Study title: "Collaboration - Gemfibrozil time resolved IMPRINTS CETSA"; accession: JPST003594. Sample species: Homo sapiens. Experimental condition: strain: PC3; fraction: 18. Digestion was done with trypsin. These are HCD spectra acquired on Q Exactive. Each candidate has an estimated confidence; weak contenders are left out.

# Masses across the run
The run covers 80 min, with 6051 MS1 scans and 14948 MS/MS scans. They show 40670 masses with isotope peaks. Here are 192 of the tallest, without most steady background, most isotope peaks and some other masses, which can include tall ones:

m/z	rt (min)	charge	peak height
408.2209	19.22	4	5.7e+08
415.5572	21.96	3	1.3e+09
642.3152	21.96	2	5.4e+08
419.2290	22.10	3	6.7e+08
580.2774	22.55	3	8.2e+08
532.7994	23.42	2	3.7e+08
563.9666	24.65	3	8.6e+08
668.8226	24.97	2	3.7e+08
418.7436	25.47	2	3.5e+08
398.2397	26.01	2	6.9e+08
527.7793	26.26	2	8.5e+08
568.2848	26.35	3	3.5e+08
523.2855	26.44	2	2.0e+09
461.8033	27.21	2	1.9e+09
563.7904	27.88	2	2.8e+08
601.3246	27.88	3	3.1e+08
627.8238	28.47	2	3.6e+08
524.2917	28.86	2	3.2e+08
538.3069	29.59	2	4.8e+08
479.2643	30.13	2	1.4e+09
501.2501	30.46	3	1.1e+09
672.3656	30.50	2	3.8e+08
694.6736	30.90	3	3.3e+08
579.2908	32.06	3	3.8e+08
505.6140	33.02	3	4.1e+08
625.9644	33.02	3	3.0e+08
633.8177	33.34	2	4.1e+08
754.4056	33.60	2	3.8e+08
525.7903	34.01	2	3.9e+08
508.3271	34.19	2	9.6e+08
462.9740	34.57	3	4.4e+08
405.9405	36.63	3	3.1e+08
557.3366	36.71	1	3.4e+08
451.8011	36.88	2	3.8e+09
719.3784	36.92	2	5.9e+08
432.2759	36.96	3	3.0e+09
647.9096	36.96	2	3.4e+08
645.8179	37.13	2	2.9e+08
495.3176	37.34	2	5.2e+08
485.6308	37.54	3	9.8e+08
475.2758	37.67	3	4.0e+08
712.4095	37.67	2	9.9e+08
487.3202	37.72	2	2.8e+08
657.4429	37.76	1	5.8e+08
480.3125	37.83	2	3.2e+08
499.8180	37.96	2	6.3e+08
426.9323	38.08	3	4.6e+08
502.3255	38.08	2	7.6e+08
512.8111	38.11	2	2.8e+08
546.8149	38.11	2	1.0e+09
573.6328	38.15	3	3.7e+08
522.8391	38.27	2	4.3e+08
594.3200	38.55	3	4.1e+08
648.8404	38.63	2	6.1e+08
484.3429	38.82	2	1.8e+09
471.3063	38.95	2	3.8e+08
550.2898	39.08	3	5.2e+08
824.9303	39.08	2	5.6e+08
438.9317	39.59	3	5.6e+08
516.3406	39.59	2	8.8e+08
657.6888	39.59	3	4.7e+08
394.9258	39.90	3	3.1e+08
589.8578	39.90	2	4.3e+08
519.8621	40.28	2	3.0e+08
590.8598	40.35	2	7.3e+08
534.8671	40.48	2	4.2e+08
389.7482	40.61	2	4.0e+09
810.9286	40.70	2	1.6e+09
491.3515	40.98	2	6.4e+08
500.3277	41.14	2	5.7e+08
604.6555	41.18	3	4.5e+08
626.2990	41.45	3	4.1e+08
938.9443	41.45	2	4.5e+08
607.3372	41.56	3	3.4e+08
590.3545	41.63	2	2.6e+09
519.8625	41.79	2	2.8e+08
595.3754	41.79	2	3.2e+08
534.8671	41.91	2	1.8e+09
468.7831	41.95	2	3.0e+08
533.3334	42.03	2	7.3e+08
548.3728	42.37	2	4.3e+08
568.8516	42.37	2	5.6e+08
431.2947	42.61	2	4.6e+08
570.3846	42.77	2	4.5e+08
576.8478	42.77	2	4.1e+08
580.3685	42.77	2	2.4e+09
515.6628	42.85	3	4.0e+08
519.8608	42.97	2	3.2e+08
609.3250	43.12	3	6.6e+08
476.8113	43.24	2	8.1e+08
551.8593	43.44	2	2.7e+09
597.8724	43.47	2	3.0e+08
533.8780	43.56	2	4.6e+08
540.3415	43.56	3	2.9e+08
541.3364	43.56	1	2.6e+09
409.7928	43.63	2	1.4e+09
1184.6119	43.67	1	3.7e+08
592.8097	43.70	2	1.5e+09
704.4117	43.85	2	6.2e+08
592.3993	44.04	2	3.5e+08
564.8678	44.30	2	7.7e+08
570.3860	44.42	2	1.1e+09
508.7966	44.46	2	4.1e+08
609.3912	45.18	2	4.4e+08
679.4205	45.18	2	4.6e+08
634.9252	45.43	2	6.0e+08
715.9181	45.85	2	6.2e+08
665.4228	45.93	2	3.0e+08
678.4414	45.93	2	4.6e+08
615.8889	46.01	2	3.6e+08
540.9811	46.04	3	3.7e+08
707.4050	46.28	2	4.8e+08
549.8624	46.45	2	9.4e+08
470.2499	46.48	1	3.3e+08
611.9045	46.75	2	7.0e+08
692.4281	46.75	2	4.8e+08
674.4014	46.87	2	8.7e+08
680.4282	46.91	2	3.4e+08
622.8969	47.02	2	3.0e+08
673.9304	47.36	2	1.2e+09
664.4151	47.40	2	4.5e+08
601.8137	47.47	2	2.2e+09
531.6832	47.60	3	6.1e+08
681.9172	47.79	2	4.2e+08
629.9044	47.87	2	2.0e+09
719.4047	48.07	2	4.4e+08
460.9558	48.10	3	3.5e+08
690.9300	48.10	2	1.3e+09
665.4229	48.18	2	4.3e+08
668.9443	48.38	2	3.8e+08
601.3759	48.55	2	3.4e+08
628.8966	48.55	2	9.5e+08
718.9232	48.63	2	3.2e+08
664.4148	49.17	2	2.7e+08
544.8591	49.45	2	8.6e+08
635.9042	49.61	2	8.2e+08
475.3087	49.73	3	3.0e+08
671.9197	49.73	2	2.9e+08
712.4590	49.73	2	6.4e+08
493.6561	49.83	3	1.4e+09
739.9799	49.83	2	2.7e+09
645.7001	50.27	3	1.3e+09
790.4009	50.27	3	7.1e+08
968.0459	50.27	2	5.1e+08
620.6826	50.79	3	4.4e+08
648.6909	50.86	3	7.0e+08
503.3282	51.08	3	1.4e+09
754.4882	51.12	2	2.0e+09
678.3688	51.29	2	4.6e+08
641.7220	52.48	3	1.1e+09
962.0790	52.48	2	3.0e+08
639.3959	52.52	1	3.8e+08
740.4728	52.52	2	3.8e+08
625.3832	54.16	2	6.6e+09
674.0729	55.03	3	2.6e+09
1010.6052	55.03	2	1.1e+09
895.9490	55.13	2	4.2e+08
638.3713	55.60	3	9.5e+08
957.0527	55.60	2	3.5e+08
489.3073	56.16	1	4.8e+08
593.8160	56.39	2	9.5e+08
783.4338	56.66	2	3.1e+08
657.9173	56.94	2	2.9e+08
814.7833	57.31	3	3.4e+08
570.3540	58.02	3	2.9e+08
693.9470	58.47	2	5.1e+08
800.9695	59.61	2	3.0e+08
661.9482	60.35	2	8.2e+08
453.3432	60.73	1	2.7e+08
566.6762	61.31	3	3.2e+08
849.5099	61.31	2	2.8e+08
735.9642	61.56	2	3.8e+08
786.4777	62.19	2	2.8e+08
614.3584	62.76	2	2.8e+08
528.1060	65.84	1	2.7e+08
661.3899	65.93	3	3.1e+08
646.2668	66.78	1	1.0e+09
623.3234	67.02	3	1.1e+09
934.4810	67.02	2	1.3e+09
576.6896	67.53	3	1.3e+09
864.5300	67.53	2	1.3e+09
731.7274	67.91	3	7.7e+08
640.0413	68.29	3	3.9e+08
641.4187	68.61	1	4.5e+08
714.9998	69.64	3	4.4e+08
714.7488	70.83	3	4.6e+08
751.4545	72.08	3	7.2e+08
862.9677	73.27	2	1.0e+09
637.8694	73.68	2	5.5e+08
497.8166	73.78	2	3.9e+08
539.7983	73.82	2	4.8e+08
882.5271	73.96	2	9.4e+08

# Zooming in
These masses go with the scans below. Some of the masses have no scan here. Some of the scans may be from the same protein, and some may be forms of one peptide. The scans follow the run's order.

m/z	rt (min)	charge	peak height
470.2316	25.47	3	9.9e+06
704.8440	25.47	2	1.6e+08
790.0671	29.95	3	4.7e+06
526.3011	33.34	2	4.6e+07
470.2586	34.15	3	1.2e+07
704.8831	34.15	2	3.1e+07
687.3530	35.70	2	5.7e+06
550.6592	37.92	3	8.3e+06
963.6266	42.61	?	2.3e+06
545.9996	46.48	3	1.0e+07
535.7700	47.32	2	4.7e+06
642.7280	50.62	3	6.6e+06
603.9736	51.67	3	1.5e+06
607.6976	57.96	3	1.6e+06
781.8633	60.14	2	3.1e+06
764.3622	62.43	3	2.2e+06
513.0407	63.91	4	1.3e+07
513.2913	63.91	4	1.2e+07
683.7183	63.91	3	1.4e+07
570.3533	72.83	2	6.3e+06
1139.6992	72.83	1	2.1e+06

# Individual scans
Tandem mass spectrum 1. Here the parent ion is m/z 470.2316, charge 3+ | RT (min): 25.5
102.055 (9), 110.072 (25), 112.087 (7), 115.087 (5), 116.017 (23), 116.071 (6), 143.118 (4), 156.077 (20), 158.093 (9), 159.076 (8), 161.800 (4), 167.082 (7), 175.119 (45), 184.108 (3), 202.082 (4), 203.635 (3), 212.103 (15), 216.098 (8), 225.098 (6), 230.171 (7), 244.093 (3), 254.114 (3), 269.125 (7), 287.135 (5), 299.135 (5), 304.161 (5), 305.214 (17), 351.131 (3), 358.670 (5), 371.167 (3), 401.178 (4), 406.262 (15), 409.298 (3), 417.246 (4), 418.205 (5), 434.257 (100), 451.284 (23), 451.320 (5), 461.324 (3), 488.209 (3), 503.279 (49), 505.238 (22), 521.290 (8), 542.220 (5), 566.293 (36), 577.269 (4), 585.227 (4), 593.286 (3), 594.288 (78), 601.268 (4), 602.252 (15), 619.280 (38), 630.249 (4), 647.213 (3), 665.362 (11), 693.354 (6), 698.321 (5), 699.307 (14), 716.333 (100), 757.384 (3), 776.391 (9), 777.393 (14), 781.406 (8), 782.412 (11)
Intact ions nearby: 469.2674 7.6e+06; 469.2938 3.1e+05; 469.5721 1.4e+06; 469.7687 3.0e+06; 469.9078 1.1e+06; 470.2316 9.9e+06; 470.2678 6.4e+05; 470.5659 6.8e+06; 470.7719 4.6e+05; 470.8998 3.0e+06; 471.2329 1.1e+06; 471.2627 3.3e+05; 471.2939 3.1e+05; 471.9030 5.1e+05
Peaks accounted for: y1 +R at 175.119, y2 +E at 304.161, y3 +N at 418.205, y4 +S at 505.238, y5 +N at 619.280, y6 +P at 716.333, y6++ at 358.670, b1 +(+304.21)-E at 434.257, b2 +C(+57.02) at 594.288, b3 +V at 693.354, y1-NH3 at 158.093, y2-NH3 at 287.135, y3-NH3 at 401.178, y4-NH3 at 488.209, y5-H2O at 601.268, y5-NH3 at 602.252, y6-H2O at 698.321, y6-NH3 at 699.307, a1 at 406.262, a2 at 566.293, a3 at 665.362, internal PN-CO at 184.108, internal NS at 202.082, internal PN at 212.103, internal NE-CO at 216.098, internal NE at 244.093, internal PNS at 299.135, internal PNSNE at 542.220, immonium E at 102.055, immonium R-NH3 at 112.087, intact tag at 305.214
Best match: (+304.21)-EC(+57.02)VPNSNER
How sure: 99%
Protein: Serotransferrin (TF, Q29443, Bos taurus), a common contaminant

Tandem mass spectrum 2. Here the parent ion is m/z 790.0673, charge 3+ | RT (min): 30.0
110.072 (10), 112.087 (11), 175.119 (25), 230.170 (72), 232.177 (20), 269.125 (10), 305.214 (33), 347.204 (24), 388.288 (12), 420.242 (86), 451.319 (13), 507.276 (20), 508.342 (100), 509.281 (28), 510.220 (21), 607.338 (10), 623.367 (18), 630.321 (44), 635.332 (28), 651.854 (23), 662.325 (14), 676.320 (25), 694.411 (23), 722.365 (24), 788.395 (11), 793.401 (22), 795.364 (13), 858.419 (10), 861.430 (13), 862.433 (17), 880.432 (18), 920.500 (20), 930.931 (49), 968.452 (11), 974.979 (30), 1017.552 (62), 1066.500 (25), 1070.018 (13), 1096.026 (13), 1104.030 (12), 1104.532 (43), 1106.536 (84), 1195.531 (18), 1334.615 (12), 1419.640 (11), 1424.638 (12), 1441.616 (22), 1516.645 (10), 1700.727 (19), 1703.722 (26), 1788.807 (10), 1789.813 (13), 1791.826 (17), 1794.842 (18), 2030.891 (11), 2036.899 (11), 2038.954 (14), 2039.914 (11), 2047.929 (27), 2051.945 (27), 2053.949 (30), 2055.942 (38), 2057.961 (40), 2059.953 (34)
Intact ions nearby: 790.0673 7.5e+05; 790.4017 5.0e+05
Peaks accounted for: y1 +K(+304.21) at 451.319, y2 +G at 508.342, y3 +D at 623.367, y4 +A at 694.411, y6 +PE at 920.500, y7 +P at 1017.552, y7++ at 509.281, y9++ +ER at 651.854, y12++ +SGE at 788.395, y16++ at 974.979, b1 +(+304.21)-D at 420.242, b2 +S at 507.276, b3 +Q at 635.332, b4 +S at 722.365, b5 +A at 793.401, b6 +S at 880.432, b8 +GE at 1066.500, b9 +E at 1195.531, b10++ +R at 676.320, b15++ at 930.931, b6-H2O at 862.433, b10-NH3 at 1334.615, a3 at 607.338, internal PPEAD at 510.220, immonium R-NH3 at 112.087, intact tag at 305.214
Best match: (+304.21)-DSQSASGEERPPEADGK(+304.21)
How sure: 99%
Protein: Protein PRRC2A (PRRC2A, P48634)

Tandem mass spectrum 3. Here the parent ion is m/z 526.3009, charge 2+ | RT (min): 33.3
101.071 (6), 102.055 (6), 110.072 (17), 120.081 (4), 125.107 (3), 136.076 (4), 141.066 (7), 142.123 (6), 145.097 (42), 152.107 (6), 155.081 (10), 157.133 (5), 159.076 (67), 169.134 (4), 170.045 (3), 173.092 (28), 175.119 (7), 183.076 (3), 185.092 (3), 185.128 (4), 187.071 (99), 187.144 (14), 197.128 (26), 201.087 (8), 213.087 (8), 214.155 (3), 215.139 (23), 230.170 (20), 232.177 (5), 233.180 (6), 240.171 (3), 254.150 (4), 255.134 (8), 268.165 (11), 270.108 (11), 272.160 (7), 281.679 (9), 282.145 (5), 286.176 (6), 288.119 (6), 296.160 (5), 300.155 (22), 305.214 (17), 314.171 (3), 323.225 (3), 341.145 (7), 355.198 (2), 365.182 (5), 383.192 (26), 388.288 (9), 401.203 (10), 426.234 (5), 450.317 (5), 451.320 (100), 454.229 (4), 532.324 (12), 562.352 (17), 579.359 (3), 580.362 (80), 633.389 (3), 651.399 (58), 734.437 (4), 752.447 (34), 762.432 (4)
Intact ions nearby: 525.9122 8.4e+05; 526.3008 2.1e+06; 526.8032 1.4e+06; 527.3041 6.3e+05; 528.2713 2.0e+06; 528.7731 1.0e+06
Peaks accounted for: y1 +K(+304.21) at 451.320, y2 +E at 580.362, y3 +A at 651.399, y4 +T at 752.447, b2 +DA at 187.071, b3 +L at 300.155, b4 +T at 401.203, y2-H2O at 562.352, y3-H2O at 633.389, y4-H2O at 734.437, b3-H2O at 282.145, b4-H2O at 383.192, b5-H2O at 454.229, a2 at 159.076, a3 at 272.160, internal TA-CO at 145.097, internal TA-H2O at 155.081, internal AL-CO at 157.133, internal TA at 173.092, internal AE-H2O at 183.076, internal AL at 185.128, internal LT-CO at 187.144, internal LT-H2O at 197.128, internal AE at 201.087, internal LT at 215.139, internal ALT-H2O at 268.165, internal ALT at 286.176, immonium E at 102.055, intact tag at 305.214
Best match: DALTAEK(+304.21)
How sure: 98%
Protein: Calcyclin-binding protein (CACYBP, Q9HB71)

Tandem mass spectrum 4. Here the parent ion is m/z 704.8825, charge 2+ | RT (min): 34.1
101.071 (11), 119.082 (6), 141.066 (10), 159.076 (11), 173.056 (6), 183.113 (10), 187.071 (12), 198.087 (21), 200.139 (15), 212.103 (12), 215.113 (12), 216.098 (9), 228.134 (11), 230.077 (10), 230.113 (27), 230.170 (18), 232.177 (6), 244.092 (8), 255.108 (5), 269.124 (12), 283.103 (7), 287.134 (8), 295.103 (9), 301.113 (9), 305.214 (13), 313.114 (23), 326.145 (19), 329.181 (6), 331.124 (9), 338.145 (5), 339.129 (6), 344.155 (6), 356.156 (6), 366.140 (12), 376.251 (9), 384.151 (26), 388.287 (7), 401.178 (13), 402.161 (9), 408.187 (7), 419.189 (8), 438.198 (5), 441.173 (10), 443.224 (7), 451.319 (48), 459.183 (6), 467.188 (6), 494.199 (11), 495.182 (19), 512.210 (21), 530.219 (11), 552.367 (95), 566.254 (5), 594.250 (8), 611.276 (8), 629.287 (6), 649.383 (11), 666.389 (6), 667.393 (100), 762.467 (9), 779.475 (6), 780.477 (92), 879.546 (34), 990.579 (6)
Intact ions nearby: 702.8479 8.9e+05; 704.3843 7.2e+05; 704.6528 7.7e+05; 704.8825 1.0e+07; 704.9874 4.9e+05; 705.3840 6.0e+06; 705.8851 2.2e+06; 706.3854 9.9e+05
Peaks accounted for: y1 +K(+304.21) at 451.319, y2 +T at 552.367, y3 +D at 667.393, y4 +I at 780.477, y5 +V at 879.546, b2 +AD at 187.071, b3 +G at 244.092, b4 +G at 301.113, b5 +T at 402.161, b6 +Q at 530.219, b7 +V at 629.287, y3-H2O at 649.383, y4-H2O at 762.467, y6-NH3 at 990.579, b4-H2O at 283.103, b5-H2O at 384.151, b6-H2O at 512.210, b7-H2O at 611.276, a2 at 159.076, a3 at 216.098, internal DG at 173.056, internal QV-CO at 200.139, internal TQ-H2O at 212.103, internal QV at 228.134, internal DGG at 230.077, internal TQ at 230.113, internal GTQ-H2O at 269.124, internal GTQ at 287.134, internal TQV at 329.181, internal DGGT at 331.124, internal GGTQ at 344.155, immonium Q at 101.071, intact tag at 305.214
Best match: ADGGTQVIDTK(+304.21)
How sure: 99%
Protein: Dihydrolipoyl dehydrogenase, mitochondrial (DLD, P09622)

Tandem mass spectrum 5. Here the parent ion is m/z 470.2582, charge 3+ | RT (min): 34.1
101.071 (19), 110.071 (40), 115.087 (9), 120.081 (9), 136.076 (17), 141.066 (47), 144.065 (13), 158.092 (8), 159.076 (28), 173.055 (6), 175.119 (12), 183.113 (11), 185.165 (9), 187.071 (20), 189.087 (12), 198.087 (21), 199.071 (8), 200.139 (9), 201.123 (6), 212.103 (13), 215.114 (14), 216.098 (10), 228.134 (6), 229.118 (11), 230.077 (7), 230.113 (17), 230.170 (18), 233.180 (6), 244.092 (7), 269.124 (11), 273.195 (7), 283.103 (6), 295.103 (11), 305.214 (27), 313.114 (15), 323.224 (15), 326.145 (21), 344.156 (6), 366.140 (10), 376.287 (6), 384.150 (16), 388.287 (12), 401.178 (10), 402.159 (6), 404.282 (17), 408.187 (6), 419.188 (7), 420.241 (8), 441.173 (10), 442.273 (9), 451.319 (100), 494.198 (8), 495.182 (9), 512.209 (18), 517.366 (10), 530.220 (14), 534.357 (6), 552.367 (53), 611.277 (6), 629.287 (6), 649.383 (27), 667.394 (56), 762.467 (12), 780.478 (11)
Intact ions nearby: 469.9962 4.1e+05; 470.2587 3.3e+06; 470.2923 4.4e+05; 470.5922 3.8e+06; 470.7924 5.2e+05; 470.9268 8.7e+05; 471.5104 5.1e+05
Same neutral mass as scan 4, at another charge and at about the same time. The peaks in common include scan 4's b3, b5, b6, b7, y1, y2, y3 and y4.
Peaks accounted for: y1 +K(+304.21) at 451.319, y2 +T at 552.367, y3 +D at 667.394, y4 +I at 780.478, b2 +AD at 187.071, b3 +G at 244.092, b5 +GT at 402.159, b6 +Q at 530.220, b7 +V at 629.287, y2-H2O at 534.357, y3-H2O at 649.383, y4-H2O at 762.467, b4-H2O at 283.103, b5-H2O at 384.150, b6-H2O at 512.209, b7-H2O at 611.277, a2 at 159.076, a3 at 216.098, internal DG at 173.055, internal QV-CO at 200.139, internal ID-CO at 201.123, internal TQ-H2O at 212.103, internal QV at 228.134, internal ID at 229.118, internal DGG at 230.077, internal TQ at 230.113, internal GGTQ at 344.156, immonium Q at 101.071, intact tag at 305.214
Best match: ADGGTQVIDTK(+304.21)
How sure: 99%
Protein: Dihydrolipoyl dehydrogenase, mitochondrial (DLD, P09622)

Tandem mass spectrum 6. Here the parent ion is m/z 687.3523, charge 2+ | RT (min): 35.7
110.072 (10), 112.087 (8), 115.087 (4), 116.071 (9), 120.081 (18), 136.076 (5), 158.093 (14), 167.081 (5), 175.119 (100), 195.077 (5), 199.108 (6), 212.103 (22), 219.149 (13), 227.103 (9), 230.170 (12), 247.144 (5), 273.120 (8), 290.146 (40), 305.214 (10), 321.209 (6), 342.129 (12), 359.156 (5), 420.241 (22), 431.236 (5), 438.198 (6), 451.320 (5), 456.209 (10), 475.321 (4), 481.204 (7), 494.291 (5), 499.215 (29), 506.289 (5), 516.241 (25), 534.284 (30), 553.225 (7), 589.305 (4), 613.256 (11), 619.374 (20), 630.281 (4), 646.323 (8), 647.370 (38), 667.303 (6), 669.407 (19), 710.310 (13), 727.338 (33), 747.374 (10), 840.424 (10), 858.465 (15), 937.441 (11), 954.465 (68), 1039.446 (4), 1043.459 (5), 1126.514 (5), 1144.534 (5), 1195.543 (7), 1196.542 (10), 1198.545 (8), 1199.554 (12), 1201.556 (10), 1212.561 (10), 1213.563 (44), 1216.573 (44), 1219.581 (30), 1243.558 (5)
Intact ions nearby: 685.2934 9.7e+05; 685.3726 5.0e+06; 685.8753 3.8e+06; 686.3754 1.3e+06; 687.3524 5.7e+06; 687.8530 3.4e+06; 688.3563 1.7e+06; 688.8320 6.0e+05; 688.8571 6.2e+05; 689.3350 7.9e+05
Peaks accounted for: y1 +R at 175.119, y2 +D at 290.146, y4 +PE at 516.241, y5 +N at 630.281, y6 +P at 727.338, y7 +L at 840.424, y8 +N at 954.465, b1 +(+304.21)-D at 420.241, b2 +N at 534.284, b3 +L at 647.370, b5 +PN at 858.465, y1-NH3 at 158.093, y2-NH3 at 273.120, y4-NH3 at 499.215, y5-NH3 at 613.256, y6-NH3 at 710.310, y8-NH3 at 937.441, a2 at 506.289, a3 at 619.374, internal PE-CO at 199.108, internal PN at 212.103, internal PE at 227.103, internal PED at 342.129, internal PNPE at 438.198, internal PNPED at 553.225, immonium R-NH3 at 112.087, intact tag at 305.214
Best match: (+304.21)-DNLPNPEDR
How sure: 99%
Protein: Serotransferrin (TF, Q29443, Bos taurus), a common contaminant

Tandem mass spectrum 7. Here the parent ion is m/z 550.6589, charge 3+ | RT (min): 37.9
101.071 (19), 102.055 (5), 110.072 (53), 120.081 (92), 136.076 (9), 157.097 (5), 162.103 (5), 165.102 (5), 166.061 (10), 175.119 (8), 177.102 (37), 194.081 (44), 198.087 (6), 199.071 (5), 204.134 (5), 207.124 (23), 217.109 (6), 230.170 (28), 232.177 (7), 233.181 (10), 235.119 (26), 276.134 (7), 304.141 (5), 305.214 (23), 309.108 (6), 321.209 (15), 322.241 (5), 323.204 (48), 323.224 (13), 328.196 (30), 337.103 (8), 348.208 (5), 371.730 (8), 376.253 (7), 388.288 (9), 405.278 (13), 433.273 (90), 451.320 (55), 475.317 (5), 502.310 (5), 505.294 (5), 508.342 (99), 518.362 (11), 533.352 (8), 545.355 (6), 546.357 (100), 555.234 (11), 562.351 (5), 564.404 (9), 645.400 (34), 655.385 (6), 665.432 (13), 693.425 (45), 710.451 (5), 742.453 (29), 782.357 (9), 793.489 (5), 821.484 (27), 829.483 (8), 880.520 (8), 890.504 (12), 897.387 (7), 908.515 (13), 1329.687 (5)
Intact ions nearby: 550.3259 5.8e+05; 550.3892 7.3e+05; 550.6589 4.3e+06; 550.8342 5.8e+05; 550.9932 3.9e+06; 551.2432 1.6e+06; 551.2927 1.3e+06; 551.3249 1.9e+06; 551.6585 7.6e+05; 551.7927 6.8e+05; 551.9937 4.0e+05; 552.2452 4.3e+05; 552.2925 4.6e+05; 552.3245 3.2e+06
Peaks accounted for: y1 +K(+304.21) at 451.320, y2 +G at 508.342, y3 +H at 645.400, y3++ at 323.204, y4 +P at 742.453, y4++ at 371.730, y5 +S at 829.483, b1 +(+304.21)-Q at 433.273, b2 +L at 546.357, b3 +F at 693.425, b4 +Q at 821.484, b5 +S at 908.515, b5-H2O at 890.504, a1 at 405.278, a2 at 518.362, a3 at 665.432, a4 at 793.489, a5 at 880.520, internal PH-CO at 207.124, internal PH at 235.119, internal FQ at 276.134, immonium Q at 101.071, immonium H at 110.072, immonium F at 120.081, intact tag at 305.214
Best match: (+304.21)-QLFQSPHGK(+304.21)
How sure: 99%
Protein: Serotransferrin (TF, Q29443, Bos taurus), a common contaminant

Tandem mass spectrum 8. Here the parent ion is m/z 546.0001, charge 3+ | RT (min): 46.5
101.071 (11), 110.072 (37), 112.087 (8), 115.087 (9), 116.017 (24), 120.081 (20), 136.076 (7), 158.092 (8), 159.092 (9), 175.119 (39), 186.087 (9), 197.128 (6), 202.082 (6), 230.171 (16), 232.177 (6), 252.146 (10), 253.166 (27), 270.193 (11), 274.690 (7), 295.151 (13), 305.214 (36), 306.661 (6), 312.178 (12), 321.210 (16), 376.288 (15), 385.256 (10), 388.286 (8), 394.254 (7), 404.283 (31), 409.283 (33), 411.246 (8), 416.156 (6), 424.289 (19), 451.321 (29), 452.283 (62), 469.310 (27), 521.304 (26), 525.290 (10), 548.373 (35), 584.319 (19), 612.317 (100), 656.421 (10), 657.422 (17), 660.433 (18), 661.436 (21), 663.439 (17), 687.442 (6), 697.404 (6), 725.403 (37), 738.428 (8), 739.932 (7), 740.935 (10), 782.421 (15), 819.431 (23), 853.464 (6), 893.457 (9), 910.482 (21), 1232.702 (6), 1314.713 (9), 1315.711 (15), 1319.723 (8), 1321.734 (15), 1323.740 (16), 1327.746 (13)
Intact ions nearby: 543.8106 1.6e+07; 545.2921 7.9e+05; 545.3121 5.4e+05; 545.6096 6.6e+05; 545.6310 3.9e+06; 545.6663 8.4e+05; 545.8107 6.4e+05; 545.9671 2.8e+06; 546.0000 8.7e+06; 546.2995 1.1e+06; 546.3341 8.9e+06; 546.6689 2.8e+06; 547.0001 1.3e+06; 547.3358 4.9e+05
Peaks accounted for: y1 +K(+304.21) at 451.321, y2 +P at 548.373, y2++ at 274.690, y4++ +LR at 409.283, y7 +WND at 1232.702, b1 +(+304.21)-V at 404.283, b4 +WND at 819.431, y3-NH3 at 687.442, a1 at 376.288, immonium R-NH3 at 112.087, immonium W at 159.092, intact tag at 305.214
Best match: (+304.21)-VWNDLRPK(+304.21)
How sure: 95%
Protein: Sorting nexin-8 (SNX8, Q9Y5X2)

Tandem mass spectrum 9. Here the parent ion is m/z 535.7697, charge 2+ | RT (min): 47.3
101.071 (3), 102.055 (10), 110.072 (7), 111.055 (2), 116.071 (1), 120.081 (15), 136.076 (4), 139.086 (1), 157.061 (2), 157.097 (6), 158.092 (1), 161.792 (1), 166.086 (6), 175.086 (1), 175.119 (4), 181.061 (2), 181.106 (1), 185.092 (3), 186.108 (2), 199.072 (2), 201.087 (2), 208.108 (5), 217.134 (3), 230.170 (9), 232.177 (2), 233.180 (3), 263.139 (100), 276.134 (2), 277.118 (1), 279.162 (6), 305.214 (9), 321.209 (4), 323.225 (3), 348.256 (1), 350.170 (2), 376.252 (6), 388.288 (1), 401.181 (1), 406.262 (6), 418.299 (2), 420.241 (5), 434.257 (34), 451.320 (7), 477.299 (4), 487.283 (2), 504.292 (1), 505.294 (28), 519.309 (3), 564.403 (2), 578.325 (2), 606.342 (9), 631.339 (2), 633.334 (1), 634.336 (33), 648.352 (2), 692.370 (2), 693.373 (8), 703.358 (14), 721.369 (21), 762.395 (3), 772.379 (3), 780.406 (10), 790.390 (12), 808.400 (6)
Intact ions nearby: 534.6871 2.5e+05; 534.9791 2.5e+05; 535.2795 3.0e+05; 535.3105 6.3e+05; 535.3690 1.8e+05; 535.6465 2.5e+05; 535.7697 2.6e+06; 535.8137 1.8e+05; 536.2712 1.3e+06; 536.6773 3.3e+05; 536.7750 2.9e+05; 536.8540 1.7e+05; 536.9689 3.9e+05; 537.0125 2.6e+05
Peaks accounted for: y1 +F at 166.086, y2 +P at 263.139, y3 +S at 350.170, b1 +(+304.21)-E at 434.257, b2 +A at 505.294, b3 +E at 634.336, b4 +S at 721.369, b5 +S at 808.400, b2-H2O at 487.283, b4-H2O at 703.358, b5-H2O at 790.390, a1 at 406.262, a2 at 477.299, a3 at 606.342, a4 at 693.373, a5 at 780.406, internal SP-CO at 157.097, internal SP at 185.092, internal AE at 201.087, immonium E at 102.055, immonium F at 120.081, intact tag at 305.214
Best match: (+304.21)-EAESSPF
How sure: 98%
Protein: Endoplasmin (HSP90B1, P14625)

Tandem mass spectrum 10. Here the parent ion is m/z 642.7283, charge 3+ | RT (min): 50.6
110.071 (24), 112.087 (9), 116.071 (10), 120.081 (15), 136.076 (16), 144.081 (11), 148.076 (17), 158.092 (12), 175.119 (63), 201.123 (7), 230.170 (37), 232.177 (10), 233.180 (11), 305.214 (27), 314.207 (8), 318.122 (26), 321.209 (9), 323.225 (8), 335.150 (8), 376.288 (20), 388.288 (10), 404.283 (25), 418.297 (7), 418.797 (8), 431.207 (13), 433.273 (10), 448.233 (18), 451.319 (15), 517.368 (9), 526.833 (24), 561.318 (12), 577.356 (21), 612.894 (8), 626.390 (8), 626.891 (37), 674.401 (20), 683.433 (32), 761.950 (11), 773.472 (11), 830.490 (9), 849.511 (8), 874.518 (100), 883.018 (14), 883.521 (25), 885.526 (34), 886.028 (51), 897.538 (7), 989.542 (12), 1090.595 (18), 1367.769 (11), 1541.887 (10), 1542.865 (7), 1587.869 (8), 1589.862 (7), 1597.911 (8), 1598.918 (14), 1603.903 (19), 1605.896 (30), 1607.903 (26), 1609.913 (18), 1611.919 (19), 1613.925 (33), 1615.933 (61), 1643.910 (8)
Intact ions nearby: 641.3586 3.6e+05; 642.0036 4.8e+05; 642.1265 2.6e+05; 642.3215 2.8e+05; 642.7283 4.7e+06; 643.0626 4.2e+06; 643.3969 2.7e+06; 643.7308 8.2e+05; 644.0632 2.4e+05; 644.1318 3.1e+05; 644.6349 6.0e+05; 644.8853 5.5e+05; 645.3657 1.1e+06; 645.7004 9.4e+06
Peaks accounted for: y1 +R at 175.119, y2 +C(+57.02) at 335.150, y3 +L at 448.233, y4 +I at 561.318, y5 +L at 674.401, y6 +V at 773.472, y7 +T at 874.518, y8 +D at 989.542, y9 +T at 1090.595, y10++ +K(+304.21) at 761.950, b1 +(+304.21)-V at 404.283, b2++ +K(+304.21) at 418.797, b4++ +TD at 526.833, b5++ +T at 577.356, b6++ +V at 626.891, b7++ +L at 683.433, y1-NH3 at 158.092, y2-NH3 at 318.122, y3-NH3 at 431.207, a1 at 376.288, internal TV at 201.123, internal TVL at 314.207, immonium R-NH3 at 112.087, intact tag at 305.214
Best match: (+304.21)-VK(+304.21)TDTVLILC(+57.02)R
How sure: 99%
Protein: Calcyclin-binding protein (CACYBP, Q9HB71)

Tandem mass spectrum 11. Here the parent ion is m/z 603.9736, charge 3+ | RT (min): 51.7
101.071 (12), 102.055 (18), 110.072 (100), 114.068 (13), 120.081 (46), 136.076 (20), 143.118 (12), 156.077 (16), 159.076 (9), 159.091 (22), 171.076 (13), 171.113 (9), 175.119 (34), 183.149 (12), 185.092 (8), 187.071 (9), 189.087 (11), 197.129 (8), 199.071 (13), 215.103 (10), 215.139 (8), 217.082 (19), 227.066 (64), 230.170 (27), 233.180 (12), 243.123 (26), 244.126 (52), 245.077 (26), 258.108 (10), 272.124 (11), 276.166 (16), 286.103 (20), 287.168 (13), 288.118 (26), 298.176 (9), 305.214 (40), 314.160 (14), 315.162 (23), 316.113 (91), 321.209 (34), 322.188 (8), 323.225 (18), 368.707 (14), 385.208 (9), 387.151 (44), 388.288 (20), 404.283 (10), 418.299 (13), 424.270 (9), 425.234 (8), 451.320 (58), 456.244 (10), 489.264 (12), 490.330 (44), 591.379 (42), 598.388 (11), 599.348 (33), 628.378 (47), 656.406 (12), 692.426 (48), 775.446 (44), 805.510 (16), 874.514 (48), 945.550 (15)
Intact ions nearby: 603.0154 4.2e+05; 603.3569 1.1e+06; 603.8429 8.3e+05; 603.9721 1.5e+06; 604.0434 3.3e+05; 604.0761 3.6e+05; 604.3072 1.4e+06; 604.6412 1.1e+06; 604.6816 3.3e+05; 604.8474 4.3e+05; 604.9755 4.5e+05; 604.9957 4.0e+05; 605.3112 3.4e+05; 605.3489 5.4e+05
Peaks accounted for: none made
Best match: no peptide assigned

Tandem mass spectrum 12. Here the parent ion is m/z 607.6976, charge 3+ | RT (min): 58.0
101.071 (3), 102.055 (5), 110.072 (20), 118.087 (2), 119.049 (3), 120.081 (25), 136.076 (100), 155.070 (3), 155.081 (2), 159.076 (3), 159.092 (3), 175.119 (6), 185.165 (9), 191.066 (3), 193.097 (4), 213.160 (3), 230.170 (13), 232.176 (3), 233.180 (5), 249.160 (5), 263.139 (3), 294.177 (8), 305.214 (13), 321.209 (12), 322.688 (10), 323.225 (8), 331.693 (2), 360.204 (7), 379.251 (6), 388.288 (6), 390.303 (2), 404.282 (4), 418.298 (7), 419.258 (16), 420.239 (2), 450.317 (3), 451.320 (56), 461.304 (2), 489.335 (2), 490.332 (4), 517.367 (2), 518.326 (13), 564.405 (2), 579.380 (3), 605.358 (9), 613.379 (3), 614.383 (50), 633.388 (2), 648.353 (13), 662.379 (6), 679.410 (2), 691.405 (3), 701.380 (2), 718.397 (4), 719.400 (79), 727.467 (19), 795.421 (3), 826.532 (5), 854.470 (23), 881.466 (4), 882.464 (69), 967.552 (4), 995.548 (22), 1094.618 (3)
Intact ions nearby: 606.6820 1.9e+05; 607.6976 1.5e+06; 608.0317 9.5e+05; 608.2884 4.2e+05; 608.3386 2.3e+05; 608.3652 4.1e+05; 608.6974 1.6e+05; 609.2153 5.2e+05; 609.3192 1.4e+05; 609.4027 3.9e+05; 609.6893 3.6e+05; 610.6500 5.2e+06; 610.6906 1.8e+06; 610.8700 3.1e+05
Peaks accounted for: y1 +K(+304.21) at 451.320, y2 +Y at 614.383, y3 +L at 727.467, y4 +V at 826.532, b1 +(+304.21)-N at 419.258, b2 +V at 518.326, b3 +S at 605.358, b4 +G at 662.379, b5 +G at 719.400, b6 +Y at 882.464, b7 +L at 995.548, b8 +V at 1094.618, a2 at 490.332, a5 at 691.405, a6 at 854.470, a7 at 967.552, internal LV-CO at 185.165, internal LV at 213.160, immonium Y at 136.076, intact tag at 305.214
Best match: (+304.21)-NVSGGYLVLYK(+304.21)
How sure: 99%
Protein: Dual E2 ubiquitin-conjugating enzyme/E3 ubiquitin-protein ligase BIRC6 (BIRC6, Q9NR09)

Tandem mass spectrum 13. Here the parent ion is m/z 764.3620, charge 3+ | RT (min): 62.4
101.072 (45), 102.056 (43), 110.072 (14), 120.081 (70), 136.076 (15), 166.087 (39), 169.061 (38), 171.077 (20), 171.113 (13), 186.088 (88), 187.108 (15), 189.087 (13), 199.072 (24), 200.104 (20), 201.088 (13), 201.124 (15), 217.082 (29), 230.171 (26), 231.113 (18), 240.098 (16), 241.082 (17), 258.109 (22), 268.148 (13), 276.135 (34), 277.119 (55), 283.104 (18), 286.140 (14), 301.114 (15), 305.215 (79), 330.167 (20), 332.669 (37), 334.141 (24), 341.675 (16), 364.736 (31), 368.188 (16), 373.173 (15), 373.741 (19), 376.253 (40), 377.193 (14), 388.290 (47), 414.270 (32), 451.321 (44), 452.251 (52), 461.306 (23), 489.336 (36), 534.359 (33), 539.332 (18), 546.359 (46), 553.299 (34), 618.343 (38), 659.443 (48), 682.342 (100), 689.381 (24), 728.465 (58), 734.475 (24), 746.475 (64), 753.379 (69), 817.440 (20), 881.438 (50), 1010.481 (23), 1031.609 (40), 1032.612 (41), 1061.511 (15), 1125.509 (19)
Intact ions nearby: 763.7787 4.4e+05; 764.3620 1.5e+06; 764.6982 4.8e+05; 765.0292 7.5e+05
Peaks accounted for: y1 +F at 166.087, b1 +(+304.21)-M(+15.99) at 452.251, b2 +T at 553.299, b3 +E at 682.342, b4 +A at 753.379, b5 +Q at 881.438, b6 +E at 1010.481, b7 +D at 1125.509, y2-H2O at 276.135, y2-NH3 at 277.119, y3-NH3 at 334.141, b3-CH4SO at 618.343, b4-CH4SO at 689.381, b5-CH4SO at 817.440, b7-CH4SO at 1061.511, internal DGQ at 301.114, internal SEL at 330.167, immonium Q at 101.072, immonium E at 102.056, immonium F at 120.081, intact tag at 305.215
Best match: (+304.21)-M(+15.99)TEAQEDGQSTSELIGQF
How sure: 90%
Protein: Endoplasmin (HSP90B1, P14625)

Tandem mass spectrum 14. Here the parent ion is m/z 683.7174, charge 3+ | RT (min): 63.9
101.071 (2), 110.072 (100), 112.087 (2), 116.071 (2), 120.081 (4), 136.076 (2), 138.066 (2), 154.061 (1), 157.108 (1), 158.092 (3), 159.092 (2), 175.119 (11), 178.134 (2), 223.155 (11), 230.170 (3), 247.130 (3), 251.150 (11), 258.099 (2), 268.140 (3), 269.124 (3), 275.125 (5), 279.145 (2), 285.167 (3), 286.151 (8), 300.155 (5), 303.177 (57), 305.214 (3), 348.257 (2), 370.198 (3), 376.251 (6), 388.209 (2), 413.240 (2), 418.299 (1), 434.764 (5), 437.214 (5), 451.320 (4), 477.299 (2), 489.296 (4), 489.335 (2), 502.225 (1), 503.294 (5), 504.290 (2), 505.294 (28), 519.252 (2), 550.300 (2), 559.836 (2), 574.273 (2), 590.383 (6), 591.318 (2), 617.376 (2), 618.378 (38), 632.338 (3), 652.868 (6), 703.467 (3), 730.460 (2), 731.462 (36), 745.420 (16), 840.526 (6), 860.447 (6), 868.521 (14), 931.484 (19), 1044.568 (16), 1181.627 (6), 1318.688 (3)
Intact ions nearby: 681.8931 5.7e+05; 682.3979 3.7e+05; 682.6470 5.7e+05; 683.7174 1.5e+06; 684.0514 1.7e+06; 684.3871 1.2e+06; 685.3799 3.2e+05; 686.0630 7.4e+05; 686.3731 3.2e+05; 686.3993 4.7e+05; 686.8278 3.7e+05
Peaks accounted for: y1 +R at 175.119, y2 +Q at 303.177, y4 +TD at 519.252, y5 +L at 632.338, y6 +L at 745.420, y7 +D at 860.447, y8 +A at 931.484, y9 +L at 1044.568, y10 +H at 1181.627, y10++ at 591.318, y11 +H at 1318.688, b1 +(+304.21)-A at 376.251, b2 +E at 505.294, b3 +I at 618.378, b4 +I at 731.462, b5 +H at 868.521, b5++ at 434.764, b6++ +H at 503.294, b7++ +L at 559.836, b9++ +AD at 652.868, y1-H2O at 157.108, y1-NH3 at 158.092, y2-H2O at 285.167, y2-NH3 at 286.151, y4-NH3 at 502.225, a1 at 348.257, a2 at 477.299, a3 at 590.383, a4 at 703.467, a5 at 840.526, internal IH-CO at 223.155, internal HH-CO at 247.130, internal IH at 251.150, internal HH at 275.125, internal LAD at 300.155, internal IHH at 388.209, internal LADL at 413.240, internal HLAD at 437.214, immonium Q at 101.071, immonium H at 110.072, immonium R-NH3 at 112.087, intact tag at 305.214
Best match: (+304.21)-AEIIHHLADLLTDQR
How sure: 99%
Protein: Delta-1-pyrroline-5-carboxylate synthase (ALDH18A1, P54886)

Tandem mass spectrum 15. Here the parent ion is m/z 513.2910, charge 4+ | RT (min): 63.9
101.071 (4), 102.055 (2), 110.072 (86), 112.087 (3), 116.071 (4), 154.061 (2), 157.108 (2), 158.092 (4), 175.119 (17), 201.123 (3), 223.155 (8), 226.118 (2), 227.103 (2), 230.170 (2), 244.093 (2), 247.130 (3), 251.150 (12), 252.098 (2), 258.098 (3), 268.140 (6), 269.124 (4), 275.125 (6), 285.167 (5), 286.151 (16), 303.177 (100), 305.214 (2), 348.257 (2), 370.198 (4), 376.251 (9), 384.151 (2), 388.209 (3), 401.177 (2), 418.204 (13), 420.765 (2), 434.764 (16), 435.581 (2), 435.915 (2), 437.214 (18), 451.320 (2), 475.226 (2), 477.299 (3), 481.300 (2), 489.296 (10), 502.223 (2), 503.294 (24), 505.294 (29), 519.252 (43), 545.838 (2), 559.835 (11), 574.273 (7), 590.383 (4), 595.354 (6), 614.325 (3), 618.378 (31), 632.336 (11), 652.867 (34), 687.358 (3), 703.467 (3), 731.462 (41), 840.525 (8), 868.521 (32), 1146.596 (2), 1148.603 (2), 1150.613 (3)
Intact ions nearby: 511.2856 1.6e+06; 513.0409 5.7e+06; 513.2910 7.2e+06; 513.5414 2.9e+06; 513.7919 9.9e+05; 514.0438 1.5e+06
Peaks accounted for: y1 +R at 175.119, y2 +Q at 303.177, y3 +D at 418.204, y4 +T at 519.252, y5 +L at 632.336, b1 +(+304.21)-A at 376.251, b2 +E at 505.294, b3 +I at 618.378, b4 +I at 731.462, b5 +H at 868.521, b5++ at 434.764, b6++ +H at 503.294, b7++ +L at 559.835, b8++ +A at 595.354, b9++ +D at 652.867, b9+++ at 435.581, y1-H2O at 157.108, y1-NH3 at 158.092, y2-H2O at 285.167, y2-NH3 at 286.151, y3-NH3 at 401.177, y4-NH3 at 502.223, y5-H2O at 614.325, a1 at 348.257, a2 at 477.299, a3 at 590.383, a4 at 703.467, a5 at 840.525, internal IH-CO at 223.155, internal DQ at 244.093, internal HH-CO at 247.130, internal IH at 251.150, internal HH at 275.125, internal IHH at 388.209, internal HLAD at 437.214, immonium Q at 101.071, immonium E at 102.055, immonium H at 110.072, immonium R-NH3 at 112.087, intact tag at 305.214, b9+++ isotope at 435.915
Best match: (+304.21)-AEIIHHLADLLTDQR as its M+1 isotope
How sure: 99%
Protein: Delta-1-pyrroline-5-carboxylate synthase (ALDH18A1, P54886)

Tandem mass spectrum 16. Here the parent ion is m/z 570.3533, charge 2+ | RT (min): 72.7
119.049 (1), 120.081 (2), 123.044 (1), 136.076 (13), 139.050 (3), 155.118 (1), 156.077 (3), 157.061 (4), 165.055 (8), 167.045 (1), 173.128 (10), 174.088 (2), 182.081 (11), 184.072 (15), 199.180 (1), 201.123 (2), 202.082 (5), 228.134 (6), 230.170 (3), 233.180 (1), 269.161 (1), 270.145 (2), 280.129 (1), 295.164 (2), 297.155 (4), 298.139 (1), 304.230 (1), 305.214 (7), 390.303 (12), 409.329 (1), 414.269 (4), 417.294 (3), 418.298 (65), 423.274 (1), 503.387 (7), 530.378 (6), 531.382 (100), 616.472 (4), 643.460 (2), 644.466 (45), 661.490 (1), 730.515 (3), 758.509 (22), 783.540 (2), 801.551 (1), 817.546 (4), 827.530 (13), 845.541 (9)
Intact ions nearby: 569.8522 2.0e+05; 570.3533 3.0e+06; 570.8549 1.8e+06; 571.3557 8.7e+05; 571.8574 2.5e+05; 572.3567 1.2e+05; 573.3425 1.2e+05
Peaks accounted for: y1 +Y at 182.081, y2 +L at 295.164, b1 +(+304.21)-L at 418.298, b2 +I at 531.382, b3 +I at 644.466, b4 +N at 758.509, b5 +S at 845.541, b5-H2O at 827.530, a1 at 390.303, a2 at 503.387, a3 at 616.472, a4 at 730.515, a5 at 817.546, internal SL-CO at 173.128, internal NS-CO at 174.088, internal NS-H2O at 184.072, internal SL at 201.123, internal NS at 202.082, internal IN at 228.134, immonium Y at 136.076, intact tag at 305.214
Best match: (+304.21)-LIINSLY
How sure: 98%
Protein: Endoplasmin (HSP90B1, P14625) (or a close relative)

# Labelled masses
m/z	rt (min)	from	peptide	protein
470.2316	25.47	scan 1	(+304.21)-EC(+57.02)VPNSNER	TF of Bos taurus, a contaminant
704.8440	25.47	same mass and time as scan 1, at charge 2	(+304.21)-EC(+57.02)VPNSNER	TF of Bos taurus, a contaminant
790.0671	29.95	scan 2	(+304.21)-DSQSASGEERPPEADGK(+304.21)	PRRC2A
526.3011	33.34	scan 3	DALTAEK(+304.21)	CACYBP
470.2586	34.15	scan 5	ADGGTQVIDTK(+304.21)	DLD
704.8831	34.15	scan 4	ADGGTQVIDTK(+304.21)	DLD
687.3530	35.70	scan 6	(+304.21)-DNLPNPEDR	TF of Bos taurus, a contaminant
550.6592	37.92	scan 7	(+304.21)-QLFQSPHGK(+304.21)	TF of Bos taurus, a contaminant
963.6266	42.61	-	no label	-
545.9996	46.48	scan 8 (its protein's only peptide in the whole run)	(+304.21)-VWNDLRPK(+304.21)	SNX8 (rests on one peptide)
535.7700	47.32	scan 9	(+304.21)-EAESSPF	HSP90B1
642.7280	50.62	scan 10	(+304.21)-VK(+304.21)TDTVLILC(+57.02)R	CACYBP
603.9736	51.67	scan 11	no label	-
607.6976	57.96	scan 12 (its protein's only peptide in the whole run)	(+304.21)-NVSGGYLVLYK(+304.21)	BIRC6 (rests on one peptide)
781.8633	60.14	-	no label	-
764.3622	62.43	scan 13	(+304.21)-M(+15.99)TEAQEDGQSTSELIGQF	HSP90B1
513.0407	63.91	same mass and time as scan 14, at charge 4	(+304.21)-AEIIHHLADLLTDQR	ALDH18A1
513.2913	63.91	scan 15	(+304.21)-AEIIHHLADLLTDQR as its M+1 isotope	ALDH18A1
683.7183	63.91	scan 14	(+304.21)-AEIIHHLADLLTDQR	ALDH18A1
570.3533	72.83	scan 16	(+304.21)-LIINSLY	HSP90B1 (or a close relative)
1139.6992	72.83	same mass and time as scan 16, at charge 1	(+304.21)-LIINSLY	HSP90B1 (or a close relative)

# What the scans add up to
- Scans 1, 6 and 7: 3 peptides of Serotransferrin (TF, Q29443, Bos taurus), a common contaminant. These scans cover residues 235-243, 306-314 and 531-539 of its 704 residues.
- Scans 3 and 10: 2 peptides of Calcyclin-binding protein (CACYBP, Q9HB71). These scans cover residues 27-33 and 145-155 of its 228 residues.
- Scans 9, 13 and 16: 3 peptides of Endoplasmin (HSP90B1, P14625). These scans cover residues 88-94, 178-195 and 548-554 of its 803 residues. 1 of the peptides could also come from a close relative.